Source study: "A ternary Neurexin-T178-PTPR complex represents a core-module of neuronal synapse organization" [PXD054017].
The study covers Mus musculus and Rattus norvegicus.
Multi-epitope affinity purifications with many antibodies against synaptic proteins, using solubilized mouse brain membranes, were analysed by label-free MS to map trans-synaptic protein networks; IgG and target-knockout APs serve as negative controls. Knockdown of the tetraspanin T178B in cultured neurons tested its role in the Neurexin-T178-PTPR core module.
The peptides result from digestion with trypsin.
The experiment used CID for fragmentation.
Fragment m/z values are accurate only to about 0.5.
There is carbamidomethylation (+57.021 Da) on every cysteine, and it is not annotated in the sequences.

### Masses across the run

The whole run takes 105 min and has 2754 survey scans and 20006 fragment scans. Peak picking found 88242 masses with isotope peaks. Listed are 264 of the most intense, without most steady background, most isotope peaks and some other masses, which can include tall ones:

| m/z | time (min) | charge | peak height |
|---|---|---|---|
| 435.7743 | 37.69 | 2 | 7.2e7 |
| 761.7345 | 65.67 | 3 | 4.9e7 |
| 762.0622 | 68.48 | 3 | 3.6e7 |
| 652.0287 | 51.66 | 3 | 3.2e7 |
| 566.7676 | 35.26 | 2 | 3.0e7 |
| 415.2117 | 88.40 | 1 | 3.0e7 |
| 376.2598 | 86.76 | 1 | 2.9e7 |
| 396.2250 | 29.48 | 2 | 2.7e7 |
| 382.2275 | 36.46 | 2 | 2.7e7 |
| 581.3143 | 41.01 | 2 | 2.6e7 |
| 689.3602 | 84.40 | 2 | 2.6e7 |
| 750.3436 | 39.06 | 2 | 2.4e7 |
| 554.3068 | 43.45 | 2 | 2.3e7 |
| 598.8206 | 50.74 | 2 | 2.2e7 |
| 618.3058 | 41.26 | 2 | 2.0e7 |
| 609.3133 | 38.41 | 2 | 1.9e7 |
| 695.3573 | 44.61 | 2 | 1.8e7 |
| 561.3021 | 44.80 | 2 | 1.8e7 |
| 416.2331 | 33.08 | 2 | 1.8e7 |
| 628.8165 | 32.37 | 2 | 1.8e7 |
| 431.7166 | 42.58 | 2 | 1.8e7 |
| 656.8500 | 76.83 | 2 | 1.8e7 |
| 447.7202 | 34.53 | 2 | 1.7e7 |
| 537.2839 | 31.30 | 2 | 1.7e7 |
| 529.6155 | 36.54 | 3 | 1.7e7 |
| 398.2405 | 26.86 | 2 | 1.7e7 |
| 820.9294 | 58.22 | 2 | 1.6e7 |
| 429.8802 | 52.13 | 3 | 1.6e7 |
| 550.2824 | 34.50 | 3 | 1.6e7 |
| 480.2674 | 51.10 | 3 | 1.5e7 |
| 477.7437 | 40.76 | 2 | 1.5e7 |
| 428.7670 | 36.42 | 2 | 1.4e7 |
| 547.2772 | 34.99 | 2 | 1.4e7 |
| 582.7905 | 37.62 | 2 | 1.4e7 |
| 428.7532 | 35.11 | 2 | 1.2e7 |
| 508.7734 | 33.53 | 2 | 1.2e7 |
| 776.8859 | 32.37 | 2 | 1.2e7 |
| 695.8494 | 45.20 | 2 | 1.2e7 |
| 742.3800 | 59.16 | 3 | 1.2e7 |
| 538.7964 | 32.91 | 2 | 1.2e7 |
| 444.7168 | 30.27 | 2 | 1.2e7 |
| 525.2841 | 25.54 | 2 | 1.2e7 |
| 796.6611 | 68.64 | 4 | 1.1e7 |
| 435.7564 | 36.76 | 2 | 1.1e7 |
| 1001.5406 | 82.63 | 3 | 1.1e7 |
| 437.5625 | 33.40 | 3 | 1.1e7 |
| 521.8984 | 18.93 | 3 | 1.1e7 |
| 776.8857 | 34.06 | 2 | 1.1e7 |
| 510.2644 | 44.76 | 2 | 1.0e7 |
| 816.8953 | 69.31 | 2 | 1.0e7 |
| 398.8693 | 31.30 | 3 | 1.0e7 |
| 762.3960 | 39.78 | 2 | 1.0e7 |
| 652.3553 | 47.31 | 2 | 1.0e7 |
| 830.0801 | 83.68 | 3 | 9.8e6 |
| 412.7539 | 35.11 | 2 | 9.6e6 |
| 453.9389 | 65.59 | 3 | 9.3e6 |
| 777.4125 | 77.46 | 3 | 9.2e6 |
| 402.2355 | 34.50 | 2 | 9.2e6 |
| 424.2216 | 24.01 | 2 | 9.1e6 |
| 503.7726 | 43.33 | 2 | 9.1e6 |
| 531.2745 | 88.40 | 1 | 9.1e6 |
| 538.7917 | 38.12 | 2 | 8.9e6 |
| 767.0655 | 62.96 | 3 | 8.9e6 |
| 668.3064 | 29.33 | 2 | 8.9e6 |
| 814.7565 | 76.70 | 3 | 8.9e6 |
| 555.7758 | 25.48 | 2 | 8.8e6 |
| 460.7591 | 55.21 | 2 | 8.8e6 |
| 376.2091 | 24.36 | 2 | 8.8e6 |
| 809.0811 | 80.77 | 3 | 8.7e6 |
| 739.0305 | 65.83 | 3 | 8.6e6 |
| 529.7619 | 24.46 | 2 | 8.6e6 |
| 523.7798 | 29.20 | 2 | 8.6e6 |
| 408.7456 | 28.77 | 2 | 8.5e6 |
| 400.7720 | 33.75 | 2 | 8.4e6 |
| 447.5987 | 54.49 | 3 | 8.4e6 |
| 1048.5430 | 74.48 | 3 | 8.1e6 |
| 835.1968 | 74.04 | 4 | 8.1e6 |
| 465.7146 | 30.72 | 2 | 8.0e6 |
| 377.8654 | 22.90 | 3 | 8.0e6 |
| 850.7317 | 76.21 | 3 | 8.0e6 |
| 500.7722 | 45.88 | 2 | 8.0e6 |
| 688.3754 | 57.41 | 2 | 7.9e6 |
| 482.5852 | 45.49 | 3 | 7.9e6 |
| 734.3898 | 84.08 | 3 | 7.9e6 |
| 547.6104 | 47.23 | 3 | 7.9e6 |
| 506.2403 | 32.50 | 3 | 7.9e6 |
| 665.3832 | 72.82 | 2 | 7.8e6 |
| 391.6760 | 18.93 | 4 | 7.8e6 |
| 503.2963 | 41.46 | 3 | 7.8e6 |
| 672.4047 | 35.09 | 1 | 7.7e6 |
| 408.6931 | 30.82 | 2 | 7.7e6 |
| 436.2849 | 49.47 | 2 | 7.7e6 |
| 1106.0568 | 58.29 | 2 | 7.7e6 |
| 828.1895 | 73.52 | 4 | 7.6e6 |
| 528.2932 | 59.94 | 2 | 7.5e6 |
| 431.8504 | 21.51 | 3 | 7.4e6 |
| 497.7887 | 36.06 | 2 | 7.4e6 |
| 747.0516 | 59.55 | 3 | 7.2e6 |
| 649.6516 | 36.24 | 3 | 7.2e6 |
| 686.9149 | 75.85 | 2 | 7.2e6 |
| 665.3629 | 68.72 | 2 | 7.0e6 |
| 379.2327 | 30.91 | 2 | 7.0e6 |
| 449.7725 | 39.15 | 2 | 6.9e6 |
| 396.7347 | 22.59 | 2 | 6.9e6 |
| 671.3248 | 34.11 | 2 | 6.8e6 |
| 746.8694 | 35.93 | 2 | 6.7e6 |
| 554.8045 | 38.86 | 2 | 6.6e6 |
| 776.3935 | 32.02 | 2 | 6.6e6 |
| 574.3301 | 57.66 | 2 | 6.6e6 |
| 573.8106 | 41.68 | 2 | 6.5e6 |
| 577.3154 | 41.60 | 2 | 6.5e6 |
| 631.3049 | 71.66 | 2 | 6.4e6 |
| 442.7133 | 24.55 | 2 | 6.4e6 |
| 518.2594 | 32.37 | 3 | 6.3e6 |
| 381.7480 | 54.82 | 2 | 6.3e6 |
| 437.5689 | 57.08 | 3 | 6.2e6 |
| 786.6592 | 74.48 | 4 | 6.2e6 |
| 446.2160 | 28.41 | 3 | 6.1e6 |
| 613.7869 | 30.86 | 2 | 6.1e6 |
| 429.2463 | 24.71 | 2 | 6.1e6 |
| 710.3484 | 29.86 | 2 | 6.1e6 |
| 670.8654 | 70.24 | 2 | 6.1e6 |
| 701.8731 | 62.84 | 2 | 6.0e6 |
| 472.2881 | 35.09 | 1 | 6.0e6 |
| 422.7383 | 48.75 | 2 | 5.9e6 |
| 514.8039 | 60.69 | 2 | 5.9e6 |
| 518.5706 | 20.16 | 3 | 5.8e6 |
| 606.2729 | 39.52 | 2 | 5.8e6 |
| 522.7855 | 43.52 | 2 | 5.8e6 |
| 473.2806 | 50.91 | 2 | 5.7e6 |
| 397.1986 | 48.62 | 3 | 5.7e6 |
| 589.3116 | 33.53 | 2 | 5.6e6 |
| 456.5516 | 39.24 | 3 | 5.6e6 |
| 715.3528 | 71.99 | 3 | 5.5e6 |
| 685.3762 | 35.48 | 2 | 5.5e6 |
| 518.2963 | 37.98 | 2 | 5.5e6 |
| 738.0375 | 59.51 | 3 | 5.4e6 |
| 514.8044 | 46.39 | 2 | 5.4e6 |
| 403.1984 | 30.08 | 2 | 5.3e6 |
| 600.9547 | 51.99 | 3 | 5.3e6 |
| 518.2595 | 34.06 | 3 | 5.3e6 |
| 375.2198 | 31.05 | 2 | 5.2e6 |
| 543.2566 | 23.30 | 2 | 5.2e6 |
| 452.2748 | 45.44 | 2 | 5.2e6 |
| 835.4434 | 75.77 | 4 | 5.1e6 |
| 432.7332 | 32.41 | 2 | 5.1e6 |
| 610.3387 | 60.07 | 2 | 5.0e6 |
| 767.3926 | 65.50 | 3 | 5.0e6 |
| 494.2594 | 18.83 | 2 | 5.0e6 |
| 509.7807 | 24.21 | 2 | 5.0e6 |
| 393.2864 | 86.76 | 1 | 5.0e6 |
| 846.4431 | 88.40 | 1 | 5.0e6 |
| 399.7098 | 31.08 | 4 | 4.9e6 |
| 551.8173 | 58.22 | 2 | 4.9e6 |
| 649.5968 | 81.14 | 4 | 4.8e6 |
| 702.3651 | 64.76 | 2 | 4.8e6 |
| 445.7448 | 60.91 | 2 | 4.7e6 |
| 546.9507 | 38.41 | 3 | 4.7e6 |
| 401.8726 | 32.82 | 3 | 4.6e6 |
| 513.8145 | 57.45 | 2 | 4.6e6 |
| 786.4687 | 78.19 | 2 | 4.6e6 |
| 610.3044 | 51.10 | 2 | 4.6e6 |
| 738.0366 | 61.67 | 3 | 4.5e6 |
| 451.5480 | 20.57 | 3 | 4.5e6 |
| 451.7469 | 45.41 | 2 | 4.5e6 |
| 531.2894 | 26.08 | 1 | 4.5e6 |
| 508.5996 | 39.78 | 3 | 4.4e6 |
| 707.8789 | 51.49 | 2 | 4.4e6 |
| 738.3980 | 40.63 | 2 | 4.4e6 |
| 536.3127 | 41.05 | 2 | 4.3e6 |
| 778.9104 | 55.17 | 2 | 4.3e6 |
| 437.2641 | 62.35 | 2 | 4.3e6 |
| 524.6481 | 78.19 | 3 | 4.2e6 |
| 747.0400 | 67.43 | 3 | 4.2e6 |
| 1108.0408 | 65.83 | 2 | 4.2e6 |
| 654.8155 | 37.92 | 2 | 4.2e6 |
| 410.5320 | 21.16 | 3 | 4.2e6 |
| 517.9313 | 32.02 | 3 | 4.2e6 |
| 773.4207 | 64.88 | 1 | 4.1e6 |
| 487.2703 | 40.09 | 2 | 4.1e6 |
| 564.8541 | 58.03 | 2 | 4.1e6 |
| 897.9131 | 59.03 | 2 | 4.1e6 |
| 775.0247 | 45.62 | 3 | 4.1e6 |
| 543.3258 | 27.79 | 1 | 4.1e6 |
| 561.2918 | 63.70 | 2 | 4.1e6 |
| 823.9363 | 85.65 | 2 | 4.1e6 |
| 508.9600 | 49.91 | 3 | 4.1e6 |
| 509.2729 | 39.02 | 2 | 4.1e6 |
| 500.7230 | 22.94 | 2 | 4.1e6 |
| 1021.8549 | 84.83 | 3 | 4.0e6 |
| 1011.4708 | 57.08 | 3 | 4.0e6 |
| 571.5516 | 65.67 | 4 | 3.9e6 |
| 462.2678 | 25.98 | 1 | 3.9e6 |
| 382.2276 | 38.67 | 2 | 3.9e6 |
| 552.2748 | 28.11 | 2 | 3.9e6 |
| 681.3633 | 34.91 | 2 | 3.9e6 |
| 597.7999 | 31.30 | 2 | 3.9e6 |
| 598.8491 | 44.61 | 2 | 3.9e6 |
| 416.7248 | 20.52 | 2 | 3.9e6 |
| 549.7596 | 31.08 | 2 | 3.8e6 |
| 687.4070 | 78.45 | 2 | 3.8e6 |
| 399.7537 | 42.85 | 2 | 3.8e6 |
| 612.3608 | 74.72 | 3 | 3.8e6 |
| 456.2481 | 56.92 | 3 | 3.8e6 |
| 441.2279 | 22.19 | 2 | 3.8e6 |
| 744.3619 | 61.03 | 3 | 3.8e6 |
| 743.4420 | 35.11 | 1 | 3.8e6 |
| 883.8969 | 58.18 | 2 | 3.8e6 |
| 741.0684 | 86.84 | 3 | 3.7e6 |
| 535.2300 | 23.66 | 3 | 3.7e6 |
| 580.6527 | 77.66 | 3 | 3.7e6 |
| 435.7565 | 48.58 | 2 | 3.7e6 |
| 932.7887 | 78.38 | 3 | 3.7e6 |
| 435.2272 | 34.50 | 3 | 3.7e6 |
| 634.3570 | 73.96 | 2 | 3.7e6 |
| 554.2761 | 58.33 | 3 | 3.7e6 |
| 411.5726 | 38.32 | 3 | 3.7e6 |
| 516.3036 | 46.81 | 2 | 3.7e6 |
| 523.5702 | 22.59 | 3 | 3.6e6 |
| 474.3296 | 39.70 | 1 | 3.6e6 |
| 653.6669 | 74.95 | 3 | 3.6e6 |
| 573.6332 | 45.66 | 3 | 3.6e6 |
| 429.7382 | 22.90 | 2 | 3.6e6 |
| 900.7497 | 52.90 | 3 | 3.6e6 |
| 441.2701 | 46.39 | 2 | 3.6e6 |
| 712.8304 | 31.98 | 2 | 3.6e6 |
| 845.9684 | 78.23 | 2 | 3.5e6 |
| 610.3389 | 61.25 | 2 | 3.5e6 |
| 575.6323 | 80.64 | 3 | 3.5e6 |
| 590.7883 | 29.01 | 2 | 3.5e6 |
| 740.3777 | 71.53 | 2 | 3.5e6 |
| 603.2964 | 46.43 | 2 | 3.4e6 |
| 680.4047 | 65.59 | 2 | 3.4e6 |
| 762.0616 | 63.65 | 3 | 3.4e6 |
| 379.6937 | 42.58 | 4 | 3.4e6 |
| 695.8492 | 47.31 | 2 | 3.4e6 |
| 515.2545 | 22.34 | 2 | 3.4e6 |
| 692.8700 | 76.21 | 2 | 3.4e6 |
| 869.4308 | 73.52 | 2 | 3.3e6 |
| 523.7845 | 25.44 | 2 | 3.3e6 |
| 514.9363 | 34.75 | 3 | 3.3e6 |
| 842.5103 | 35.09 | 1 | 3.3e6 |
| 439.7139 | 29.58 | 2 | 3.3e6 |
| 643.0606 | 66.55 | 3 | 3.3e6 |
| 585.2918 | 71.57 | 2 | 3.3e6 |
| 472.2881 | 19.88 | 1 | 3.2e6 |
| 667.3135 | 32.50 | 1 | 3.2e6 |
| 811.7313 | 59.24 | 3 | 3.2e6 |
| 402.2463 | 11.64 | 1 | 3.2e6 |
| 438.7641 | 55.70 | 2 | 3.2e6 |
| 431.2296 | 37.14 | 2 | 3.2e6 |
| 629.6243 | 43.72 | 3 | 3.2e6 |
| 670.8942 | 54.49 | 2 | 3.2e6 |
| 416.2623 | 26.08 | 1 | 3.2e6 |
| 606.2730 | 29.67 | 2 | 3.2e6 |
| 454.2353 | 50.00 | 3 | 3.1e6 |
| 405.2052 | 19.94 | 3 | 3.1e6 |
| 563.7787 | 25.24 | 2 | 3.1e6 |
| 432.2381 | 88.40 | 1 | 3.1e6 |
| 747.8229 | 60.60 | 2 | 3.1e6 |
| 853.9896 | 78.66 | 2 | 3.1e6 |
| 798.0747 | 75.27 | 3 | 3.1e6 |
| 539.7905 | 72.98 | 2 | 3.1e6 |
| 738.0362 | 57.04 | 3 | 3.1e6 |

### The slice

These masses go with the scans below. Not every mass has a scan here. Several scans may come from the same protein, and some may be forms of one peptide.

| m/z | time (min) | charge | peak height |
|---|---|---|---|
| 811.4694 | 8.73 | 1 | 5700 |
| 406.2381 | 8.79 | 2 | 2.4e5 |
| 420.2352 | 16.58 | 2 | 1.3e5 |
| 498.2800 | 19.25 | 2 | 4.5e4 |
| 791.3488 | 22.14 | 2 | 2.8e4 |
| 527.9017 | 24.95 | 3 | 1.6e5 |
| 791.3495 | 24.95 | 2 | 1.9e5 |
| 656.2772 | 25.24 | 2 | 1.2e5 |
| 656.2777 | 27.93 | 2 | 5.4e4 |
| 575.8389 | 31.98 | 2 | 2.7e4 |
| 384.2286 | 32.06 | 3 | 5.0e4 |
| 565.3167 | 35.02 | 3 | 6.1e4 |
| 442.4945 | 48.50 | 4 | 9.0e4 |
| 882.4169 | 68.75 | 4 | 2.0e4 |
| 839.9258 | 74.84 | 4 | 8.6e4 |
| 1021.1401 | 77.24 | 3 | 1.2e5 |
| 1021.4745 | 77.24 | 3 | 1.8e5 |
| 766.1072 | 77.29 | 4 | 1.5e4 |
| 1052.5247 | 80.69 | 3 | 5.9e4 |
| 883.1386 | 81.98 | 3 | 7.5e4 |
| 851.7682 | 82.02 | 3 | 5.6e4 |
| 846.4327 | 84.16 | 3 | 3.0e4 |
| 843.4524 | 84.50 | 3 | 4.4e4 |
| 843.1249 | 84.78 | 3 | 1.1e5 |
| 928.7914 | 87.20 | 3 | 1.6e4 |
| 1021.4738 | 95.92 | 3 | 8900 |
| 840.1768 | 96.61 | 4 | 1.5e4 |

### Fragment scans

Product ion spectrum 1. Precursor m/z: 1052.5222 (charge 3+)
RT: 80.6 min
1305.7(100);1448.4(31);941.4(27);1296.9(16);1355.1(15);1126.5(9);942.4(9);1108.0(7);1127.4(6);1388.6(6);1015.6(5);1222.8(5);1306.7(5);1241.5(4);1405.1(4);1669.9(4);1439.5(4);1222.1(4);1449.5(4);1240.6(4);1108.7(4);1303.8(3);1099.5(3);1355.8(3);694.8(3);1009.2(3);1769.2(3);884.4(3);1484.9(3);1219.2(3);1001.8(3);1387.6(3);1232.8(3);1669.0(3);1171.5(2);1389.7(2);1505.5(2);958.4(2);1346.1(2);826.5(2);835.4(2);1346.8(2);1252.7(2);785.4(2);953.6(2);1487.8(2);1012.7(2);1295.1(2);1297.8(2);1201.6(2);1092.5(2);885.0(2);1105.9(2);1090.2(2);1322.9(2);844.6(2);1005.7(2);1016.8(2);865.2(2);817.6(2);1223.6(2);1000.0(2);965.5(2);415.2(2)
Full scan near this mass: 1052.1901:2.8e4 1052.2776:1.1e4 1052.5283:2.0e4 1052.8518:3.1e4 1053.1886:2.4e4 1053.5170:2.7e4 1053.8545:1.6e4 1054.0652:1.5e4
ID: FISVVPSNFIGHLSGLVFN[Deamidated]GQPYMDQCK (70%) or FISVVPSN[Deamidated]FIGHLSGLVFNGQPYMDQCK (10%) or something else (20%)
The site of the modification is ambiguous.
From: Neurexin-2 (Nrxn2, E9Q7X7), if the peptide is right
Fragment annotation, taking the likeliest candidate: 1305.7 is y23++, 1448.4 is y26++, 941.4 is y7+, 1296.9 is y23-H2O++, 1355.1 is y24++, 1126.5 is y9+, 942.4 is y7+ 13C, 1127.4 is y9+ 13C, 1388.6 is y11+, 1015.6 is b19++, 1241.5 is y10+, 1303.8 is b24++, 694.8 is y11++, 1669.0 is b16+, 1389.7 is y11+ 13C, 958.4 is b18++, 1487.8 is y12+

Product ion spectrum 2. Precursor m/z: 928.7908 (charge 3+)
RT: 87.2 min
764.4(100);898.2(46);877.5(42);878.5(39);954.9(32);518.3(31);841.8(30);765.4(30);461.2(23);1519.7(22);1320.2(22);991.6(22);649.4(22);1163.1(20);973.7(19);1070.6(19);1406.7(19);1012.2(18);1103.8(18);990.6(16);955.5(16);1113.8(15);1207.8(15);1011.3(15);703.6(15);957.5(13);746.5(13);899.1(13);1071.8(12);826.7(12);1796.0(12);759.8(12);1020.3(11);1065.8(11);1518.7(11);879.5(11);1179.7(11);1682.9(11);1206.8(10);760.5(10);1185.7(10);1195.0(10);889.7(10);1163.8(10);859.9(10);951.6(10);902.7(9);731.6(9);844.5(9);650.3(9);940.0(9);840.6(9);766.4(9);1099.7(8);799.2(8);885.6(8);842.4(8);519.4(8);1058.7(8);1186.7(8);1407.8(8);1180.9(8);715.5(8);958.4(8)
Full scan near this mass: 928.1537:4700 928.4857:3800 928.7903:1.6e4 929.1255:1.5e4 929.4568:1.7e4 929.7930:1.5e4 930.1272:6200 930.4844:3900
ID: ADYFAM[Oxidation]ELLDGYLYLLLDMGSGGIK (99%)
From: Neurexin-2 (Nrxn2, E9Q7X7)
Fragment annotation: 764.4 is y8+, 898.2 is b15++, 877.5 is y9+, 954.9 is b16++, 518.3 is y6+, 841.8 is b14++, 765.4 is y8+ 13C, 461.2 is y5+, 649.4 is y7+, 1070.6 is b9+, 1103.8 is y11+, 990.6 is y10+, 1011.3 is b17++, 703.6 is b12++, 957.5 is b8+, 1071.8 is b9+ 13C, 759.8 is b13++, 1518.7 is b13+, 1185.7 is b10+, 844.5 is b7+, 650.3 is y7+ 13C, 519.4 is y6+ 13C, 1186.7 is b10+ 13C, 715.5 is b6+, 958.4 is b8+ 13C

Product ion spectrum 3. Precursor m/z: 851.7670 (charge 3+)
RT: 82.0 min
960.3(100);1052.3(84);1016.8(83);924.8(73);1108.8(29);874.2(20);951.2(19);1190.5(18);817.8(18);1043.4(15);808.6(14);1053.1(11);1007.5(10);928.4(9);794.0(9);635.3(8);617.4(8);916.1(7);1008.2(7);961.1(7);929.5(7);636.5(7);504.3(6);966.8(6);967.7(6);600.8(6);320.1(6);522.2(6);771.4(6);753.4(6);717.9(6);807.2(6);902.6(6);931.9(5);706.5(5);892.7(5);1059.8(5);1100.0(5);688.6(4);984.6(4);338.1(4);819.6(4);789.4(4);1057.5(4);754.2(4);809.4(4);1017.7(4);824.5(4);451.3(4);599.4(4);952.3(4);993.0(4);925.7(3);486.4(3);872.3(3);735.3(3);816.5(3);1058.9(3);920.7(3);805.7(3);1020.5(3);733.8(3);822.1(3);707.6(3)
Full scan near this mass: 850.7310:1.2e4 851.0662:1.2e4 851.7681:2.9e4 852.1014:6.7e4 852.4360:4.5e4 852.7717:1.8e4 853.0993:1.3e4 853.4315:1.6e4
ID: SSYLALATLQAYASM[Oxidation]HLFFQFK (99%)
From: Neurexin-2 (Nrxn2, E9Q7X7)
Fragment annotation: 960.3 is y16++, 1052.3 is y18++, 1016.8 is y17++, 924.8 is y15++, 1108.8 is y19++, 874.2 is y14++, 951.2 is y16-H2O++, 1190.5 is y20++, 817.8 is y13++, 1043.4 is y18-H2O++ or y18-NH3++, 808.6 is y13-H2O++, 1007.5 is y17-H2O++, 794.0 is y20+++, 635.3 is b6+, 504.3 is b5-H2O+, 320.1 is b3-H2O+, 522.2 is b5+, 753.4 is y12++, 717.9 is y11++, 902.6 is b9-H2O+, 706.5 is b7+, 338.1 is b3+, 789.4 is b8-H2O+, 451.3 is b4+, 993.0 is b18++, 920.7 is b9+

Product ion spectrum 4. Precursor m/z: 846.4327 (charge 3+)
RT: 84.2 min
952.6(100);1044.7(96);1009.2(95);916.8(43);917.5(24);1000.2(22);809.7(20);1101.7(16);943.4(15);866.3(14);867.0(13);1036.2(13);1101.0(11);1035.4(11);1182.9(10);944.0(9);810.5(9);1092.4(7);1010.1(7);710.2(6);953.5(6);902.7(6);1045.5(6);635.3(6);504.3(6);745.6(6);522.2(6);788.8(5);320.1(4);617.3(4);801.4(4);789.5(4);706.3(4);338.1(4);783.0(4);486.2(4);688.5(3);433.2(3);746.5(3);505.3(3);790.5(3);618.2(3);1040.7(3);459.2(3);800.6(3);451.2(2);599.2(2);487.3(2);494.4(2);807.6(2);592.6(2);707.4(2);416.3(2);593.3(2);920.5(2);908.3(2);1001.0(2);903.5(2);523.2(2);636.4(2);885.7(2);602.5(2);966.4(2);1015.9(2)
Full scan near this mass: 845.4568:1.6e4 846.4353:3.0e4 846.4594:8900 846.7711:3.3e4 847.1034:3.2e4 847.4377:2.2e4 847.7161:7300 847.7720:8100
Relative to scan 3, this peptide measures about 16.00 Da lighter. Shared peaks include that scan's b3+, b4+, b5+, b6+, b7+ and b9+. Shifted by that mass, divided by the ion's charge: scan 3's y12++ to 745.6, y13++ to 809.7, y14++ to 866.3, y15++ to 916.8, y19++ to 1101.0.
ID: SSYLALATLQAYASMHLFFQFK (99%)
From: Neurexin-2 (Nrxn2, E9Q7X7)
Fragment annotation: 916.8 is y15++, 809.7 is y13++, 1101.7 is b11-H2O+, 943.4 is y16-H2O++ or y16-NH3++, 866.3 is y14++, 1101.0 is y19++, 1035.4 is y18-H2O++ or y18-NH3++, 635.3 is b6+, 504.3 is b5-H2O+, 745.6 is y12++, 522.2 is b5+, 320.1 is b3-H2O+, 617.3 is b6-H2O+, 789.5 is b8-H2O+, 706.3 is b7+, 338.1 is b3+, 433.2 is b4-H2O+, 451.2 is b4+, 807.6 is b8+, 707.4 is b7+ 13C, 920.5 is b9+, 523.2 is b5+ 13C, 636.4 is b6+ 13C, 966.4 is y7+

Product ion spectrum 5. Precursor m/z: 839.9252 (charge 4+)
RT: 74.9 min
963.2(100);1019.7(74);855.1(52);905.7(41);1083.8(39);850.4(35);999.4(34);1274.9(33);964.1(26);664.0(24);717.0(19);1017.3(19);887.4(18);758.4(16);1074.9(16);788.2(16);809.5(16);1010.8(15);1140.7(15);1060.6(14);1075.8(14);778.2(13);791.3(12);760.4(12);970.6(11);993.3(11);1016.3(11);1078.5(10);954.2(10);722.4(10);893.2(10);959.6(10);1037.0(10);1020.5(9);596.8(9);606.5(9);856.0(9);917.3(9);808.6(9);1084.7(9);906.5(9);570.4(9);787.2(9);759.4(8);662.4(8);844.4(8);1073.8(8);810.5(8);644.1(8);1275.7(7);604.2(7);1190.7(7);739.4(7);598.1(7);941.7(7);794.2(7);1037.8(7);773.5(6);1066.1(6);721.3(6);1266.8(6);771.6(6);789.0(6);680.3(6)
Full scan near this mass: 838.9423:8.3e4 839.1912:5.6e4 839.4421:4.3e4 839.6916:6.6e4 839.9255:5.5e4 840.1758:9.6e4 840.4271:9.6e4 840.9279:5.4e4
ID: FTLSCAEPATLQLDTPVADDRWHMVLLTR (99%)
From: Neurexin-2 (Nrxn2, E9Q7X7)
Fragment annotation: 963.2 is y16++, 1019.7 is y17++, 855.1 is y14++, 905.7 is y15++, 1083.8 is y18++, 850.4 is y22+++, 999.4 is y26+++, 1274.9 is y22++, 664.0 is y10++, 809.5 is b7+, 791.3 is b7-H2O+, 1016.3 is b19++, 1078.5 is b10+, 606.5 is y9++, 662.4 is b6-H2O+, 1073.8 is b20++, 810.5 is b7+ 13C, 604.2 is y15+++, 1190.7 is y20++, 794.2 is y20+++, 680.3 is b6+

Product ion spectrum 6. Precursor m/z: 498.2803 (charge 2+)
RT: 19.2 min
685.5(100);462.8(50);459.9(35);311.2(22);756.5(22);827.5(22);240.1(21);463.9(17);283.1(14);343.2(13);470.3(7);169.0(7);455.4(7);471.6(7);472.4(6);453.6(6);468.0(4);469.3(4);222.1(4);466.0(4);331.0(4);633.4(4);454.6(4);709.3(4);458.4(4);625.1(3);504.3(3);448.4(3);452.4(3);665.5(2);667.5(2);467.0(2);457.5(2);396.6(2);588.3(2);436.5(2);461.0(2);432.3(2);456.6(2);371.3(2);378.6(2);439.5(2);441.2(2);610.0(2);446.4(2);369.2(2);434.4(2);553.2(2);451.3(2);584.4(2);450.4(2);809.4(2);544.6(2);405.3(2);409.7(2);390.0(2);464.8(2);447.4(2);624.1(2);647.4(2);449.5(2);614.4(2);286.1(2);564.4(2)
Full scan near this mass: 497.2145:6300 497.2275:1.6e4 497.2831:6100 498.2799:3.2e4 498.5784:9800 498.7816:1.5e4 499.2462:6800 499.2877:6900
ID: not identified

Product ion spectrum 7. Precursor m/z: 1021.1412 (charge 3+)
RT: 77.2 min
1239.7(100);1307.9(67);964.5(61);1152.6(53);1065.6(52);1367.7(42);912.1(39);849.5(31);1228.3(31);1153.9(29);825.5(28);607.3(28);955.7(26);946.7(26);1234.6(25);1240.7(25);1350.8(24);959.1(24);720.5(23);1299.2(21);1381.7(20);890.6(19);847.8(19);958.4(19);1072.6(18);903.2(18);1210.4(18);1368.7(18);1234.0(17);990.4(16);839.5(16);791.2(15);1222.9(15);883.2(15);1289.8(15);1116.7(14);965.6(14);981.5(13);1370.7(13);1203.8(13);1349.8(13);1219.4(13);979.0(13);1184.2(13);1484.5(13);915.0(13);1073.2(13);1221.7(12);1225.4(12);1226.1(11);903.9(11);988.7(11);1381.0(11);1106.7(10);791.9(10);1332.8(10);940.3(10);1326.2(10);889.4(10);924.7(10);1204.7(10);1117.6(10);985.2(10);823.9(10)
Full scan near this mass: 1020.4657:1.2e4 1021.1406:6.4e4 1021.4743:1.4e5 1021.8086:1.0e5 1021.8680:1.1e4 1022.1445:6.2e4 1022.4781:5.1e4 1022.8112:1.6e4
ID: GNEFFCYDLSHNPIQSSTDEITLAFR (99%)
From: Neurexin-2 (Nrxn2, E9Q7X7)
Fragment annotation: 1239.7 is y11+, 1307.9 is y22++, 964.5 is y8+, 1152.6 is y10+, 1065.6 is y9+, 1367.7 is y12+, 912.1 is b15++, 849.5 is y7+, 1228.3 is b21++, 607.3 is y5+, 955.7 is b16++, 1240.7 is y11+ 13C, 720.5 is y6+, 847.8 is b14++, 1072.6 is y19++, 1368.7 is y12+ 13C, 965.6 is y8+ 13C, 1370.7 is b24++ or b11+, 1484.5 is b12+, 915.0 is y16++

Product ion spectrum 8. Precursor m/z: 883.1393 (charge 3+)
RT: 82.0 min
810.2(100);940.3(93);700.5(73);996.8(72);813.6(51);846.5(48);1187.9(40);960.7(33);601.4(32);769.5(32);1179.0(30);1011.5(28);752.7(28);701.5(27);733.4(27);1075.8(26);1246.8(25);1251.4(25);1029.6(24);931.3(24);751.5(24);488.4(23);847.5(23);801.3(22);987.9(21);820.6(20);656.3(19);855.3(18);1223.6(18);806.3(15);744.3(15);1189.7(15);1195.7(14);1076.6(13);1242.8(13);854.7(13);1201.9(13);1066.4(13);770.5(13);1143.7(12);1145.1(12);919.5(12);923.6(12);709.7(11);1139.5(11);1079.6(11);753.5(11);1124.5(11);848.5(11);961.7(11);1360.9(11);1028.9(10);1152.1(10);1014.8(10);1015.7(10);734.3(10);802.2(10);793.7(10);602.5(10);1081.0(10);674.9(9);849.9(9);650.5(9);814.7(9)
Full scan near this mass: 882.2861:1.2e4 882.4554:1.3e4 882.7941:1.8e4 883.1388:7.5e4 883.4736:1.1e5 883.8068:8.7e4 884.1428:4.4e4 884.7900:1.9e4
ID: TTAPDGLLLFNSGNGNDFIVIELVK (99%)
From: Neurexin-2 (Nrxn2, E9Q7X7)
Fragment annotation: 810.2 is y15++, 940.3 is y17++, 700.5 is y6+, 996.8 is y18++, 813.6 is y7+, 1187.9 is y22++, 960.7 is y8+, 601.4 is y5+, 769.5 is b8+, 1075.8 is y9+, 1246.8 is y11+, 1251.4 is b24++, 1029.6 is b10+, 488.4 is y4+, 656.3 is b7+, 1189.7 is y10+, 1076.6 is y9+ 13C, 1201.9 is b23++, 770.5 is b8+ 13C, 1143.7 is b11+, 1145.1 is b22++, 709.7 is y13++, 961.7 is y8+ 13C, 1360.9 is y12+, 602.5 is y5+ 13C, 814.7 is y7+ 13C

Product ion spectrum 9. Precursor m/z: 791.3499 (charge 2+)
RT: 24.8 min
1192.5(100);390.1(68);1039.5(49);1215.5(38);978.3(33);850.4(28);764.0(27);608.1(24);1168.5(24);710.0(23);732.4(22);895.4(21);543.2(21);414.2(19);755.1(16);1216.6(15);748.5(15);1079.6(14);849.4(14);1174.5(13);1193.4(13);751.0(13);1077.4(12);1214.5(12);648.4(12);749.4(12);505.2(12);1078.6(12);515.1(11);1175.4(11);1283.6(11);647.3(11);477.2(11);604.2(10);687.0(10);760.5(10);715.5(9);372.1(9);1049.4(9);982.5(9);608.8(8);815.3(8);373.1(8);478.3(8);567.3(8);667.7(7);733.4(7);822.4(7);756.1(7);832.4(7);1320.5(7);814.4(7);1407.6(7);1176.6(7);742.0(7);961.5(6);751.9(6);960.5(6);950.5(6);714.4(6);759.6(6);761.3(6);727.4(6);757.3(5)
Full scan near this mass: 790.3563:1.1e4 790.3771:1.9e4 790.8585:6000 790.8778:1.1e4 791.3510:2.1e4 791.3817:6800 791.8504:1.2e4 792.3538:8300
ID: [Formyl]-NRDEGSYQVDQSR (85%) or something else (15%)
From: Neurexin-2 (Nrxn2, E9Q7X7)
Fragment annotation: 1192.5 is b10+, 390.1 is y3+, 1039.5 is y9+, 978.3 is b8+, 850.4 is b7+, 1168.5 is y10+, 732.4 is y6+, 895.4 is y7+, 543.2 is b4+, 414.2 is b3+, 1174.5 is b10-H2O+, 1193.4 is b10+ 13C, 1077.4 is b9+, 505.2 is y4+, 515.1 is a4+, 1283.6 is y11+, 604.2 is y5+, 372.1 is y3-H2O+, 982.5 is y8+, 733.4 is y6+ 13C, 832.4 is b7-H2O+, 1320.5 is b11+, 1407.6 is b12+, 714.4 is y6-H2O+

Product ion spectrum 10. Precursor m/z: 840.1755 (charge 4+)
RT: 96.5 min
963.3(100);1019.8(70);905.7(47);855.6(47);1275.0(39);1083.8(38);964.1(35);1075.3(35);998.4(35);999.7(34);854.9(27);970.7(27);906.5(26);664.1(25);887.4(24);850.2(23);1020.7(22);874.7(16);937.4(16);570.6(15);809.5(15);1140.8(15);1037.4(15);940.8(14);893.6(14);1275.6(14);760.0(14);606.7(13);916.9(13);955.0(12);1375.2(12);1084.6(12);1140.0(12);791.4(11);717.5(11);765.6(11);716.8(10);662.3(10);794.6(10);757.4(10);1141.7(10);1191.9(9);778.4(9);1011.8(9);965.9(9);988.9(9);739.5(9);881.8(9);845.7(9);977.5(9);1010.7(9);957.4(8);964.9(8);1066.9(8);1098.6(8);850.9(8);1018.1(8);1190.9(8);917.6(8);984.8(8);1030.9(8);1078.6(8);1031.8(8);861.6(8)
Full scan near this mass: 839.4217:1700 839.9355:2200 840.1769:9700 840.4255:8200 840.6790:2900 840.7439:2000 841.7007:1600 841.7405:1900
ID: FTLSCAEPATLQLDTPVADDRWHMVLLTR with an M+1 precursor (40%) or FTLSCAEPATLQLDTPVADDR[Deamidated]WHMVLLTR (15%) or FTLSCAEPATLQ[Deamidated]LDTPVADDRWHMVLLTR (15%) or something else (30%)
From: Neurexin-2 (Nrxn2, E9Q7X7), if the peptide is right
Fragment annotation, taking the likeliest candidate: 963.3 is y16++, 1019.8 is y17++, 905.7 is y15++, 1275.0 is y22++, 1083.8 is y18++, 854.9 is y14++, 809.5 is b7+, 1375.2 is y24++, 1140.0 is y19++, 791.4 is b7-H2O+, 765.6 is b14-H2O++, 662.3 is b6-H2O+, 977.5 is b9+, 1190.9 is y20++, 1030.9 is y27-H2O+++, 1078.6 is b10+

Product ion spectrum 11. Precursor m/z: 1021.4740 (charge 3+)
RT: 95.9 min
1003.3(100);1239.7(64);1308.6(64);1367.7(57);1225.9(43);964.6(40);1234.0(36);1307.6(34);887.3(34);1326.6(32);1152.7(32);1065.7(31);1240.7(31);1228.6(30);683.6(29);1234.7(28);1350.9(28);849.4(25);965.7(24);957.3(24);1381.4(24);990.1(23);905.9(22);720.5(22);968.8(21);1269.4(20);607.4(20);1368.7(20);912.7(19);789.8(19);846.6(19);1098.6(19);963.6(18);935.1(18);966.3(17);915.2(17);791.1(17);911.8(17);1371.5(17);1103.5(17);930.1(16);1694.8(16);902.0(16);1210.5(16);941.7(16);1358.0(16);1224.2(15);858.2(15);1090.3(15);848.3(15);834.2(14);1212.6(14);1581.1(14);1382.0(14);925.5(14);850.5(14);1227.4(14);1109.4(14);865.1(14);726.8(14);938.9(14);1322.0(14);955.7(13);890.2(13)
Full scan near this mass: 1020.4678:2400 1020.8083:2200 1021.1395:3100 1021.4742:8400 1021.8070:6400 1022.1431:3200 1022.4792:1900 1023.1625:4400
ID: GNEFFCYDLSHNPIQSSTDEITLAFR with an M+1 precursor (55%) or GN[Deamidated]EFFCYDLSHNPIQSSTDEITLAFR (30%) or something else (15%)
From: Neurexin-2 (Nrxn2, E9Q7X7)
Fragment annotation, taking the likeliest candidate: 1239.7 is y11+, 1367.7 is y12+, 964.6 is y8+, 1234.0 is y21++, 1307.6 is y22++, 1152.7 is y10+, 1065.7 is y9+, 1240.7 is y11+ 13C, 849.4 is y7+, 965.7 is y8+ 13C, 1381.4 is y23++, 990.1 is b17-H2O++, 720.5 is y6+, 607.4 is y5+, 1368.7 is y12+ 13C, 789.8 is y14++, 846.6 is y15++, 915.2 is y16++, 911.8 is b15++, 1694.8 is b14+, 850.5 is y7+ 13C, 955.7 is b16++

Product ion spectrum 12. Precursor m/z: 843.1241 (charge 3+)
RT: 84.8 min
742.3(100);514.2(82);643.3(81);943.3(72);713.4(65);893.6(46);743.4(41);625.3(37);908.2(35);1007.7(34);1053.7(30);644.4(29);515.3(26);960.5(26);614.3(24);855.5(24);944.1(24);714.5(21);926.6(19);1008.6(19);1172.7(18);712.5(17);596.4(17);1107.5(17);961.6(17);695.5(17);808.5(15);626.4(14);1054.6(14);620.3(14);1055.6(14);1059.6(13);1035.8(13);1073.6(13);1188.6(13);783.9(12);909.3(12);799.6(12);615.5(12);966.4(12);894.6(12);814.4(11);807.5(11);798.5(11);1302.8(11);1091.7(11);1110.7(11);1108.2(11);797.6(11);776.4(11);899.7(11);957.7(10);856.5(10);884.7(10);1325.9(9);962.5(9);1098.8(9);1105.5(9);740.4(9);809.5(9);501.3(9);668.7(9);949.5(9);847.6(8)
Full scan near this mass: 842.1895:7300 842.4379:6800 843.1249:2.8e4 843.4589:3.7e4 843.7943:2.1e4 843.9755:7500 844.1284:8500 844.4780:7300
ID: SGAVWLVINLGSGAFEALVEPVNGK (99%)
From: Neurexin-2 (Nrxn2, E9Q7X7)
Fragment annotation: 742.3 is y7+, 514.2 is y5+, 643.3 is y6+, 943.3 is b19++, 713.4 is b7+, 893.6 is b18++, 743.4 is y7+ 13C, 625.3 is y6-H2O+, 908.2 is y18++, 1007.7 is b20++, 1053.7 is b10+, 644.4 is y6+ 13C, 515.3 is y5+ 13C, 614.3 is b6+, 855.5 is y8+, 714.5 is b7+ 13C, 926.6 is y9+, 1054.6 is b10+ 13C, 1055.6 is y10+, 615.5 is b6+ 13C, 798.5 is a8+, 1110.7 is b11+, 957.7 is y19++, 856.5 is y8+ 13C, 1105.5 is b22++, 501.3 is b5+

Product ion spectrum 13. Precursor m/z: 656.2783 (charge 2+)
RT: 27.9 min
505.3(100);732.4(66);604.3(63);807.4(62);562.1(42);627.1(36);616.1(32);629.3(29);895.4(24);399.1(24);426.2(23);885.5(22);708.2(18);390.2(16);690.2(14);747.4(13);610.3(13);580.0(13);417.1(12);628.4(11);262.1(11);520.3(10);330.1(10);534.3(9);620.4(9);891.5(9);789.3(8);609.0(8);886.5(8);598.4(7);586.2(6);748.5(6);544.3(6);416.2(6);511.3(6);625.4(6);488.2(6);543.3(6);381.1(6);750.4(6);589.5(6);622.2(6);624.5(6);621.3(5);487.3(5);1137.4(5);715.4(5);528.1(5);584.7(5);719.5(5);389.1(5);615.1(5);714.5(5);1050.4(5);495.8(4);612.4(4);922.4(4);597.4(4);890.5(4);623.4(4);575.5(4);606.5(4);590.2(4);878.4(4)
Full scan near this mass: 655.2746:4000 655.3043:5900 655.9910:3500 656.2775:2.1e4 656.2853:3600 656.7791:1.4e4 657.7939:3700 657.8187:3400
Relative to scan 9, the neutral mass is about 270.14 Da lighter. Recurring here: scan 9's y3+, y4+, y5+, y6+ and y7+. Shifted by that mass: scan 9's b8+ to 708.2 (b6+ here), b9+ to 807.4 (b7+ here), b10+ to 922.4 (b8+ here), b11+ to 1050.4 (b9+ here), b12+ to 1137.4 (b10+ here).
ID: [Formyl]-DEGSYQVDQSR (90%)
From: Neurexin-2 (Nrxn2, E9Q7X7)
Fragment annotation: 505.3 is y4+, 732.4 is y6+, 604.3 is y5+, 807.4 is b7+, 562.1 is b5-H2O+, 895.4 is y7+, 399.1 is b4-H2O+, 708.2 is b6+, 390.2 is y3+, 690.2 is b6-H2O+, 417.1 is b4+, 262.1 is y2+, 520.3 is y9++, 330.1 is b3+, 789.3 is b7-H2O+, 586.2 is y5-H2O+, 488.2 is y4-NH3+, 487.3 is y4-H2O+, 1137.4 is b10+, 715.4 is y6-NH3+, 389.1 is a4+, 714.5 is y6-H2O+, 1050.4 is b9+, 922.4 is b8+, 878.4 is y7-NH3+

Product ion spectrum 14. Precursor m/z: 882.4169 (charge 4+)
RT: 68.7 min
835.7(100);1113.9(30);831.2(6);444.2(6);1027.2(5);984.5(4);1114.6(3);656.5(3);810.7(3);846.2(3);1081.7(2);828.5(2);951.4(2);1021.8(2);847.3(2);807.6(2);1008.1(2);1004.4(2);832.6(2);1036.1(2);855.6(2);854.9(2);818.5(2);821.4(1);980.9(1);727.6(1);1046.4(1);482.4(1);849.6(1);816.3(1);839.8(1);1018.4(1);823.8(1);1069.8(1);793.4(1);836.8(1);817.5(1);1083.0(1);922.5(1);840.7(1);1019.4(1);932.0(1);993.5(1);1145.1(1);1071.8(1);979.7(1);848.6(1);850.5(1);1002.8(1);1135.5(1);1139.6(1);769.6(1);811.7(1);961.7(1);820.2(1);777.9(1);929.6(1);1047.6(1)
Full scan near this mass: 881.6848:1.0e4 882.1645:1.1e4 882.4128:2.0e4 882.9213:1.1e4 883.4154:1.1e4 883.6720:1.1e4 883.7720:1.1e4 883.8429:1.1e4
ID: no peptide assigned

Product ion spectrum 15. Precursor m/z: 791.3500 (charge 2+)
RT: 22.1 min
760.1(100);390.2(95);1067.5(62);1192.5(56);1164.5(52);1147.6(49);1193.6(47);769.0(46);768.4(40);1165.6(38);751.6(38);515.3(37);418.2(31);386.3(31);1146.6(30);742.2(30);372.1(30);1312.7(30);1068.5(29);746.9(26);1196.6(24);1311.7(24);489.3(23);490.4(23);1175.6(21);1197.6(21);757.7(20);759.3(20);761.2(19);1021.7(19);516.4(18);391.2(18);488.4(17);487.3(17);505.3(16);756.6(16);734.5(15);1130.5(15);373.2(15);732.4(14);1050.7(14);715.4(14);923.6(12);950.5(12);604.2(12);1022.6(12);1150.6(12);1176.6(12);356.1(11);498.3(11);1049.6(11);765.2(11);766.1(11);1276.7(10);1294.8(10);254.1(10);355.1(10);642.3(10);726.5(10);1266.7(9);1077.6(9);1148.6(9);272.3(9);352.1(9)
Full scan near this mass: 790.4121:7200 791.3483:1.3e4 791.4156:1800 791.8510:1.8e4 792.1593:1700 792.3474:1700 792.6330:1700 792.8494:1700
ID: no confident match

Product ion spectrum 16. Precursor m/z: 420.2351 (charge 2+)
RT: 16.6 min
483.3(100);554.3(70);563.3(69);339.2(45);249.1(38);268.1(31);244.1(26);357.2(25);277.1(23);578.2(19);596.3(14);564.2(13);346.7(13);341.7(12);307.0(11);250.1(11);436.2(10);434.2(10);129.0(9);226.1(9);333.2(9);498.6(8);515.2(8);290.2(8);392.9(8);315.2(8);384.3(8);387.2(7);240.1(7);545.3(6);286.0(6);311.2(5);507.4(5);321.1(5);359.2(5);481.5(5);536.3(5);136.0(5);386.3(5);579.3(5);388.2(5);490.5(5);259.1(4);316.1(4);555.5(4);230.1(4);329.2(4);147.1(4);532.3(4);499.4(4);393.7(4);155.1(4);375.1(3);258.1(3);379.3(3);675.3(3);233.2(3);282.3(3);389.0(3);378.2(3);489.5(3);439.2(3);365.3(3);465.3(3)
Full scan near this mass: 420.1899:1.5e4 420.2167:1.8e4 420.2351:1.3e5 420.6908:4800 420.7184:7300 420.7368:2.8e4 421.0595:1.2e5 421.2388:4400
ID: [Formyl]-EKAPAAPK (70%) or EK[Formyl]APAAPK (20%)
The site of the modification is ambiguous.
From: Neurexin-2 (Nrxn2, E9Q7X7)
Fragment annotation, taking the likeliest candidate: 483.3 is y5+, 554.3 is y6+, 339.2 is b3-H2O+, 268.1 is b2-H2O+, 244.1 is y2+, 357.2 is b3+, 578.2 is b6-H2O+, 596.3 is b6+, 341.7 is y7++, 436.2 is b4-H2O+, 129.0 is y1-H2O+, 226.1 is y2-H2O+, 315.2 is y3+, 286.0 is b2+, 386.3 is y4+, 555.5 is y6+ 13C, 329.2 is a3+, 147.1 is y1+, 258.1 is a2+, 675.3 is b7-H2O+

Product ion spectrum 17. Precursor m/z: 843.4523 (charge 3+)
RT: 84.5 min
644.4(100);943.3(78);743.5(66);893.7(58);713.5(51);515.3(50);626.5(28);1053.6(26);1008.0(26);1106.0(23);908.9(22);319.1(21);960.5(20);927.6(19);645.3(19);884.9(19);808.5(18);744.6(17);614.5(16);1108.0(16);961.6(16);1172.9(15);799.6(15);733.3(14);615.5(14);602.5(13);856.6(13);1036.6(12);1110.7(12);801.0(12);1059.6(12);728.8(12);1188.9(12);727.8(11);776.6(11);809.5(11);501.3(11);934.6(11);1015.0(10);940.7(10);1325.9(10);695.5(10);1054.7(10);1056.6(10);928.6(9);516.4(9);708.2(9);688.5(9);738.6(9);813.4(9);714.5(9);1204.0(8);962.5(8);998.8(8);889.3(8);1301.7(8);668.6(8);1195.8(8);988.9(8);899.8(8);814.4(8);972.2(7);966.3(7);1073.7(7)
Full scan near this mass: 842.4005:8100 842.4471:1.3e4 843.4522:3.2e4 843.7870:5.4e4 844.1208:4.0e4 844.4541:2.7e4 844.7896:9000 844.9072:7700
Relative to scan 12, this peptide measures about 0.98 Da heavier. The peaks in common include that scan's b5+, b6+, b7+, b10+, b11+, b18++ and b19++.
ID: SGAVWLVINLGSGAFEALVEPVN[Deamidated]GK (95%)
From: Neurexin-2 (Nrxn2, E9Q7X7)
Fragment annotation: 644.4 is y6+, 943.3 is b19++, 743.5 is y7+, 893.7 is b18++, 713.5 is b7+, 515.3 is y5+, 1053.6 is b10+, 908.9 is y18++, 319.1 is y3+, 927.6 is y9+, 645.3 is y6+ 13C, 808.5 is b8-H2O+, 744.6 is y7+ 13C, 614.5 is b6+, 1108.0 is y21++, 602.5 is y11++, 856.6 is y8+, 1036.6 is b10-NH3+, 1110.7 is b11+, 809.5 is b8-H2O+ 13C, 501.3 is b5+, 940.7 is b9+, 1325.9 is b14+, 695.5 is b7-H2O+, 1054.7 is b10+ 13C, 1056.6 is y10+, 928.6 is y9+ 13C, 516.4 is y5+ 13C, 738.6 is y15++, 714.5 is b7+ 13C, 998.8 is b20-H2O++

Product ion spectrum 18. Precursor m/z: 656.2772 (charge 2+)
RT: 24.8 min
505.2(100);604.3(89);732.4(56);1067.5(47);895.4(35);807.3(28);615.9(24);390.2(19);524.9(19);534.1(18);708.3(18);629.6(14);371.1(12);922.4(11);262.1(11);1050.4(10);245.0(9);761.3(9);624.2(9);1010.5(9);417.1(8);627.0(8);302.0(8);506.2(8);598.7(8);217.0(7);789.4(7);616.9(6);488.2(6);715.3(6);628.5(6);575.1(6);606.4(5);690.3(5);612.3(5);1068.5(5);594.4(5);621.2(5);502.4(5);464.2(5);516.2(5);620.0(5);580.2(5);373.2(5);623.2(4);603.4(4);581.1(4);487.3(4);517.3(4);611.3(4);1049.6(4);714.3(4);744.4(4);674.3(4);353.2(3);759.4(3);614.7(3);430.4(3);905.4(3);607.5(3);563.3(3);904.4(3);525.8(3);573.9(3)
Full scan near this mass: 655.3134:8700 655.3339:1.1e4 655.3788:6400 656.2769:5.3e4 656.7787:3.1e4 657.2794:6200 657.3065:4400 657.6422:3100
The same precursor as scan 13, but 3 min earlier. A modification may sit on another residue here, which would move the fragments between the two sites. Shared peaks include scan 13's b8+, b9+, y2+, y3+, y4+, y5+, y6+ and y7+.
ID: DEGS[Formyl]YQVDQSR (90%)
From: Neurexin-2 (Nrxn2, E9Q7X7)
Fragment annotation: 505.2 is y4+, 604.3 is y5+, 732.4 is y6+, 1067.5 is y9+, 895.4 is y7+, 807.3 is b7+, 390.2 is y3+, 534.1 is y9++, 708.3 is b6+, 922.4 is b8+, 262.1 is y2+, 1050.4 is b9+, 245.0 is b2+, 1010.5 is y8+, 417.1 is b4+, 302.0 is b3+, 506.2 is y4+ 13C, 598.7 is y10++, 217.0 is a2+, 789.4 is b7-H2O+, 488.2 is y4-NH3+, 715.3 is y6-NH3+, 690.3 is b6-H2O+, 1068.5 is y9+ 13C, 580.2 is b5+, 373.2 is y3-NH3+, 487.3 is y4-H2O+, 1049.6 is y9-H2O+, 714.3 is y6-H2O+, 904.4 is b8-H2O+

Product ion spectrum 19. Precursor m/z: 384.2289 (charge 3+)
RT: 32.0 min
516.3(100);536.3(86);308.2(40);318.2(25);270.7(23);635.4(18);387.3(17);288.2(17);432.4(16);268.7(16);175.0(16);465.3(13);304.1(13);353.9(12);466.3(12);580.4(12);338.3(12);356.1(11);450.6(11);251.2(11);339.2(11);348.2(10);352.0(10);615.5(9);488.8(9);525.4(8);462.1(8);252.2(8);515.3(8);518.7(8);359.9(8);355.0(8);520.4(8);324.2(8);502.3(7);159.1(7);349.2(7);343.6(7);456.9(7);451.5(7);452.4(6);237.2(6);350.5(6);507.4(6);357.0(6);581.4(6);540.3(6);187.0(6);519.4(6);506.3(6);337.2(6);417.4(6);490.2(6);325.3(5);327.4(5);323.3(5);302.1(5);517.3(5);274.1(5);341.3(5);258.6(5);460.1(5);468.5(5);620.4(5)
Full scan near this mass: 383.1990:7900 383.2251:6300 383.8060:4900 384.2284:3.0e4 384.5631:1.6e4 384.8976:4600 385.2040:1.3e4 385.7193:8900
ID: RGPPGAVEVIR (99%)
From: Neurexin-2 (Nrxn2, E9Q7X7)
Fragment annotation: 516.3 is y4+, 536.3 is b6+, 308.2 is y5++, 318.2 is b7++, 635.4 is b7+, 387.3 is y3+, 288.2 is y2+, 432.4 is b9++, 268.7 is b6++, 175.0 is y1+, 465.3 is b5+, 615.5 is y5+, 488.8 is b10++ or y10-H2O++, 517.3 is y4+ 13C

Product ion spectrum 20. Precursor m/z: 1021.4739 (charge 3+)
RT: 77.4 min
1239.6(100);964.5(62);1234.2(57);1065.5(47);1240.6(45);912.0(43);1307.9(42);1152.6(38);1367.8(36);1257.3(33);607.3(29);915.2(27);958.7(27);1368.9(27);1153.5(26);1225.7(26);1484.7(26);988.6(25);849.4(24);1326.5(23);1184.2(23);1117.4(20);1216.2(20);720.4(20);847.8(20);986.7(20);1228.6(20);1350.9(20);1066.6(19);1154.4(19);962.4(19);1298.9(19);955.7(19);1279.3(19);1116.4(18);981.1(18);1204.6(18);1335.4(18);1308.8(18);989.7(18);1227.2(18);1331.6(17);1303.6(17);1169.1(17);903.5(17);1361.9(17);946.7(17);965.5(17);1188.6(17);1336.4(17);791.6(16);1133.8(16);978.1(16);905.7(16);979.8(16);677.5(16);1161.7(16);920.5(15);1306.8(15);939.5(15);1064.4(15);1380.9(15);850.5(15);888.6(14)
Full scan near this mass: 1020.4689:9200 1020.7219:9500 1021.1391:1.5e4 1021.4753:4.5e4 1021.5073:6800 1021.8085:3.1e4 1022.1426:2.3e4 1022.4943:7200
ID: GNEFFCYDLSHNPIQSSTDEITLAFR with an M+1 precursor (90%)
From: Neurexin-2 (Nrxn2, E9Q7X7)
Fragment annotation: 1239.6 is y11+, 964.5 is y8+, 1234.2 is y21++, 1065.5 is y9+, 1240.6 is y11+ 13C, 912.0 is b15++, 1307.9 is y22++, 1152.6 is y10+, 1367.8 is y12+, 607.3 is y5+, 958.7 is y17++, 1368.9 is y12+ 13C, 1153.5 is y10+ 13C, 1484.7 is b12+, 849.4 is y7+, 720.4 is y6+, 847.8 is b14++, 1066.6 is y9+ 13C, 955.7 is b16++, 965.5 is y8+ 13C, 791.6 is b13++, 850.5 is y7+ 13C

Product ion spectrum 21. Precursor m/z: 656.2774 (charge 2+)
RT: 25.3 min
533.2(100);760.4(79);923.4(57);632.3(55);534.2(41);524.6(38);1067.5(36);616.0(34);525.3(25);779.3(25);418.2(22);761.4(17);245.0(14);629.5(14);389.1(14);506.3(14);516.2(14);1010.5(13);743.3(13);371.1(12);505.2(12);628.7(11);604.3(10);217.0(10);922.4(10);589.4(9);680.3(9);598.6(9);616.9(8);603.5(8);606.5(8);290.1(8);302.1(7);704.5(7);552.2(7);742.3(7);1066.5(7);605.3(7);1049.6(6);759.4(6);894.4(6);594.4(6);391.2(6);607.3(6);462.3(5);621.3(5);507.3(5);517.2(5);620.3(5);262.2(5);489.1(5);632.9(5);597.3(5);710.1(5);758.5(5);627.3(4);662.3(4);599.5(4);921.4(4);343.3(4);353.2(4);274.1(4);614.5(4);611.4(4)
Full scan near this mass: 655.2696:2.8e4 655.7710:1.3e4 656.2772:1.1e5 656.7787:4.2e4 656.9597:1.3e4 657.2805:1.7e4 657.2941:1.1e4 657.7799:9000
The same precursor as scan 18. A modification may sit on another residue here, which would move the fragments between the two sites. Recurring here: scan 18's b2+, b3+, y8+ and y9+.
ID: DEGSYQVDQS[Formyl]R (85%) or something else (15%)
From: Neurexin-2 (Nrxn2, E9Q7X7)
Fragment annotation: 533.2 is y4+, 760.4 is y6+, 923.4 is y7+, 632.3 is y5+, 534.2 is y4+ 13C, 1067.5 is y9+, 525.3 is y9-H2O++, 779.3 is b7+, 418.2 is y3+, 245.0 is b2+, 389.1 is b4+, 516.2 is y4-NH3+, 1010.5 is y8+, 743.3 is y6-NH3+, 371.1 is b4-H2O+, 217.0 is a2+, 680.3 is b6+, 290.1 is y2+, 302.1 is b3+, 552.2 is b5+, 742.3 is y6-H2O+, 894.4 is b8+, 462.3 is y7++, 517.2 is y4-NH3+ 13C, 662.3 is b6-H2O+, 274.1 is a3+

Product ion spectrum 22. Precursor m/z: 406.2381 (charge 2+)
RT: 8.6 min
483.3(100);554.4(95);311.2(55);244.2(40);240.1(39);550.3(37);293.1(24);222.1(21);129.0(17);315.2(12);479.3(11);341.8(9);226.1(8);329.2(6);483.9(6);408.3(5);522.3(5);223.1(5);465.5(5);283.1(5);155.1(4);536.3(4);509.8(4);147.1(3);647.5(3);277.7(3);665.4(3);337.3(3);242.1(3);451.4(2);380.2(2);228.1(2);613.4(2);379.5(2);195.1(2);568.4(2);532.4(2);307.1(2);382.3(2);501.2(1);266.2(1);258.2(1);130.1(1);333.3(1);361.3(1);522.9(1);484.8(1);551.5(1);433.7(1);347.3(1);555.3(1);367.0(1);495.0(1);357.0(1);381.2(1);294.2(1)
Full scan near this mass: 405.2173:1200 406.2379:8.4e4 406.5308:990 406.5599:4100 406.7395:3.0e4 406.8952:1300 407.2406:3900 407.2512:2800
ID: EKAPAAPK (99%)
From: Neurexin-2 (Nrxn2, E9Q7X7)
Fragment annotation: 483.3 is y5+, 554.4 is y6+, 311.2 is b3-H2O+, 244.2 is y2+, 240.1 is b2-H2O+, 550.3 is b6-H2O+, 129.0 is y1-H2O+, 315.2 is y3+, 479.3 is b5-H2O+, 341.8 is y7++, 226.1 is y2-H2O+, 329.2 is b3+, 408.3 is b4-H2O+, 536.3 is y6-H2O+, 147.1 is y1+, 647.5 is b7-H2O+, 277.7 is y6++, 242.1 is y5++, 551.5 is b6-H2O+ 13C, 555.3 is y6+ 13C

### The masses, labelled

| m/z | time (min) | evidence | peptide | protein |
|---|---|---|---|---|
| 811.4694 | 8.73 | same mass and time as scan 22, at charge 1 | EKAPAAPK | Nrxn2 |
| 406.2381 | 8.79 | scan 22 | EKAPAAPK | Nrxn2 |
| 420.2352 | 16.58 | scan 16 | [Formyl]-EKAPAAPK (site uncertain) | Nrxn2 |
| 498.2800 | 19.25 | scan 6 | unknown | - |
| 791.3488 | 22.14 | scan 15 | unknown | - |
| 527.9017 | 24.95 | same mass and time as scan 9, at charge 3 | [Formyl]-NRDEGSYQVDQSR | Nrxn2 |
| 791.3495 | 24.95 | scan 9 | [Formyl]-NRDEGSYQVDQSR | Nrxn2 |
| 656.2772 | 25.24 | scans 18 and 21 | DEGS[Formyl]YQVDQSR | Nrxn2 |
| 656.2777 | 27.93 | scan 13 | [Formyl]-DEGSYQVDQSR | Nrxn2 |
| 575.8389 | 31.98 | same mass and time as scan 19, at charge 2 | RGPPGAVEVIR | Nrxn2 |
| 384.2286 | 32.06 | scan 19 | RGPPGAVEVIR | Nrxn2 |
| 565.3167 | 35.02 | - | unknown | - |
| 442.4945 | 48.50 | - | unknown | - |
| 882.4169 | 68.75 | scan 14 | unknown | - |
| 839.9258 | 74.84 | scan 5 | FTLSCAEPATLQLDTPVADDRWHMVLLTR | Nrxn2 |
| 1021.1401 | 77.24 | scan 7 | GNEFFCYDLSHNPIQSSTDEITLAFR | Nrxn2 |
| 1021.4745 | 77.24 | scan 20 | GNEFFCYDLSHNPIQSSTDEITLAFR with an M+1 precursor | Nrxn2 |
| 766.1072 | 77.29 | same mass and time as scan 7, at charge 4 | GNEFFCYDLSHNPIQSSTDEITLAFR | Nrxn2 |
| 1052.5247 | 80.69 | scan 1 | FISVVPSNFIGHLSGLVFN[Deamidated]GQPYMDQCK (uncertain) | Nrxn2, if the peptide is right |
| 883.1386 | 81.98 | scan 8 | TTAPDGLLLFNSGNGNDFIVIELVK | Nrxn2 |
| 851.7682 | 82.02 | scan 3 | SSYLALATLQAYASM[Oxidation]HLFFQFK | Nrxn2 |
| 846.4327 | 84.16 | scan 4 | SSYLALATLQAYASMHLFFQFK | Nrxn2 |
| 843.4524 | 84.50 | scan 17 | SGAVWLVINLGSGAFEALVEPVN[Deamidated]GK | Nrxn2 |
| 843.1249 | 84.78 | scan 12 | SGAVWLVINLGSGAFEALVEPVNGK | Nrxn2 |
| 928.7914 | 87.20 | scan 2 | ADYFAM[Oxidation]ELLDGYLYLLLDMGSGGIK | Nrxn2 |
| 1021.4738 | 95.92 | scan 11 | GNEFFCYDLSHNPIQSSTDEITLAFR with an M+1 precursor (modification uncertain) | Nrxn2 |
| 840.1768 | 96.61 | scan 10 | FTLSCAEPATLQLDTPVADDRWHMVLLTR with an M+1 precursor (only a guess) | Nrxn2, if the peptide is right |

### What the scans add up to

- Scans 2, 3, 4, 5, 7, 8, 9, 11, 12, 13, 16, 17, 18, 19, 20, 21 and 22: 10 peptides of Neurexin-2 (Nrxn2, E9Q7X7). These scans cover residues 91-119, 294-319, 343-367, 551-575, 926-972, 1618-1628, 1660-1672 and 1688-1695 of its 1710 residues. Scans 1 and 10 may belong here too.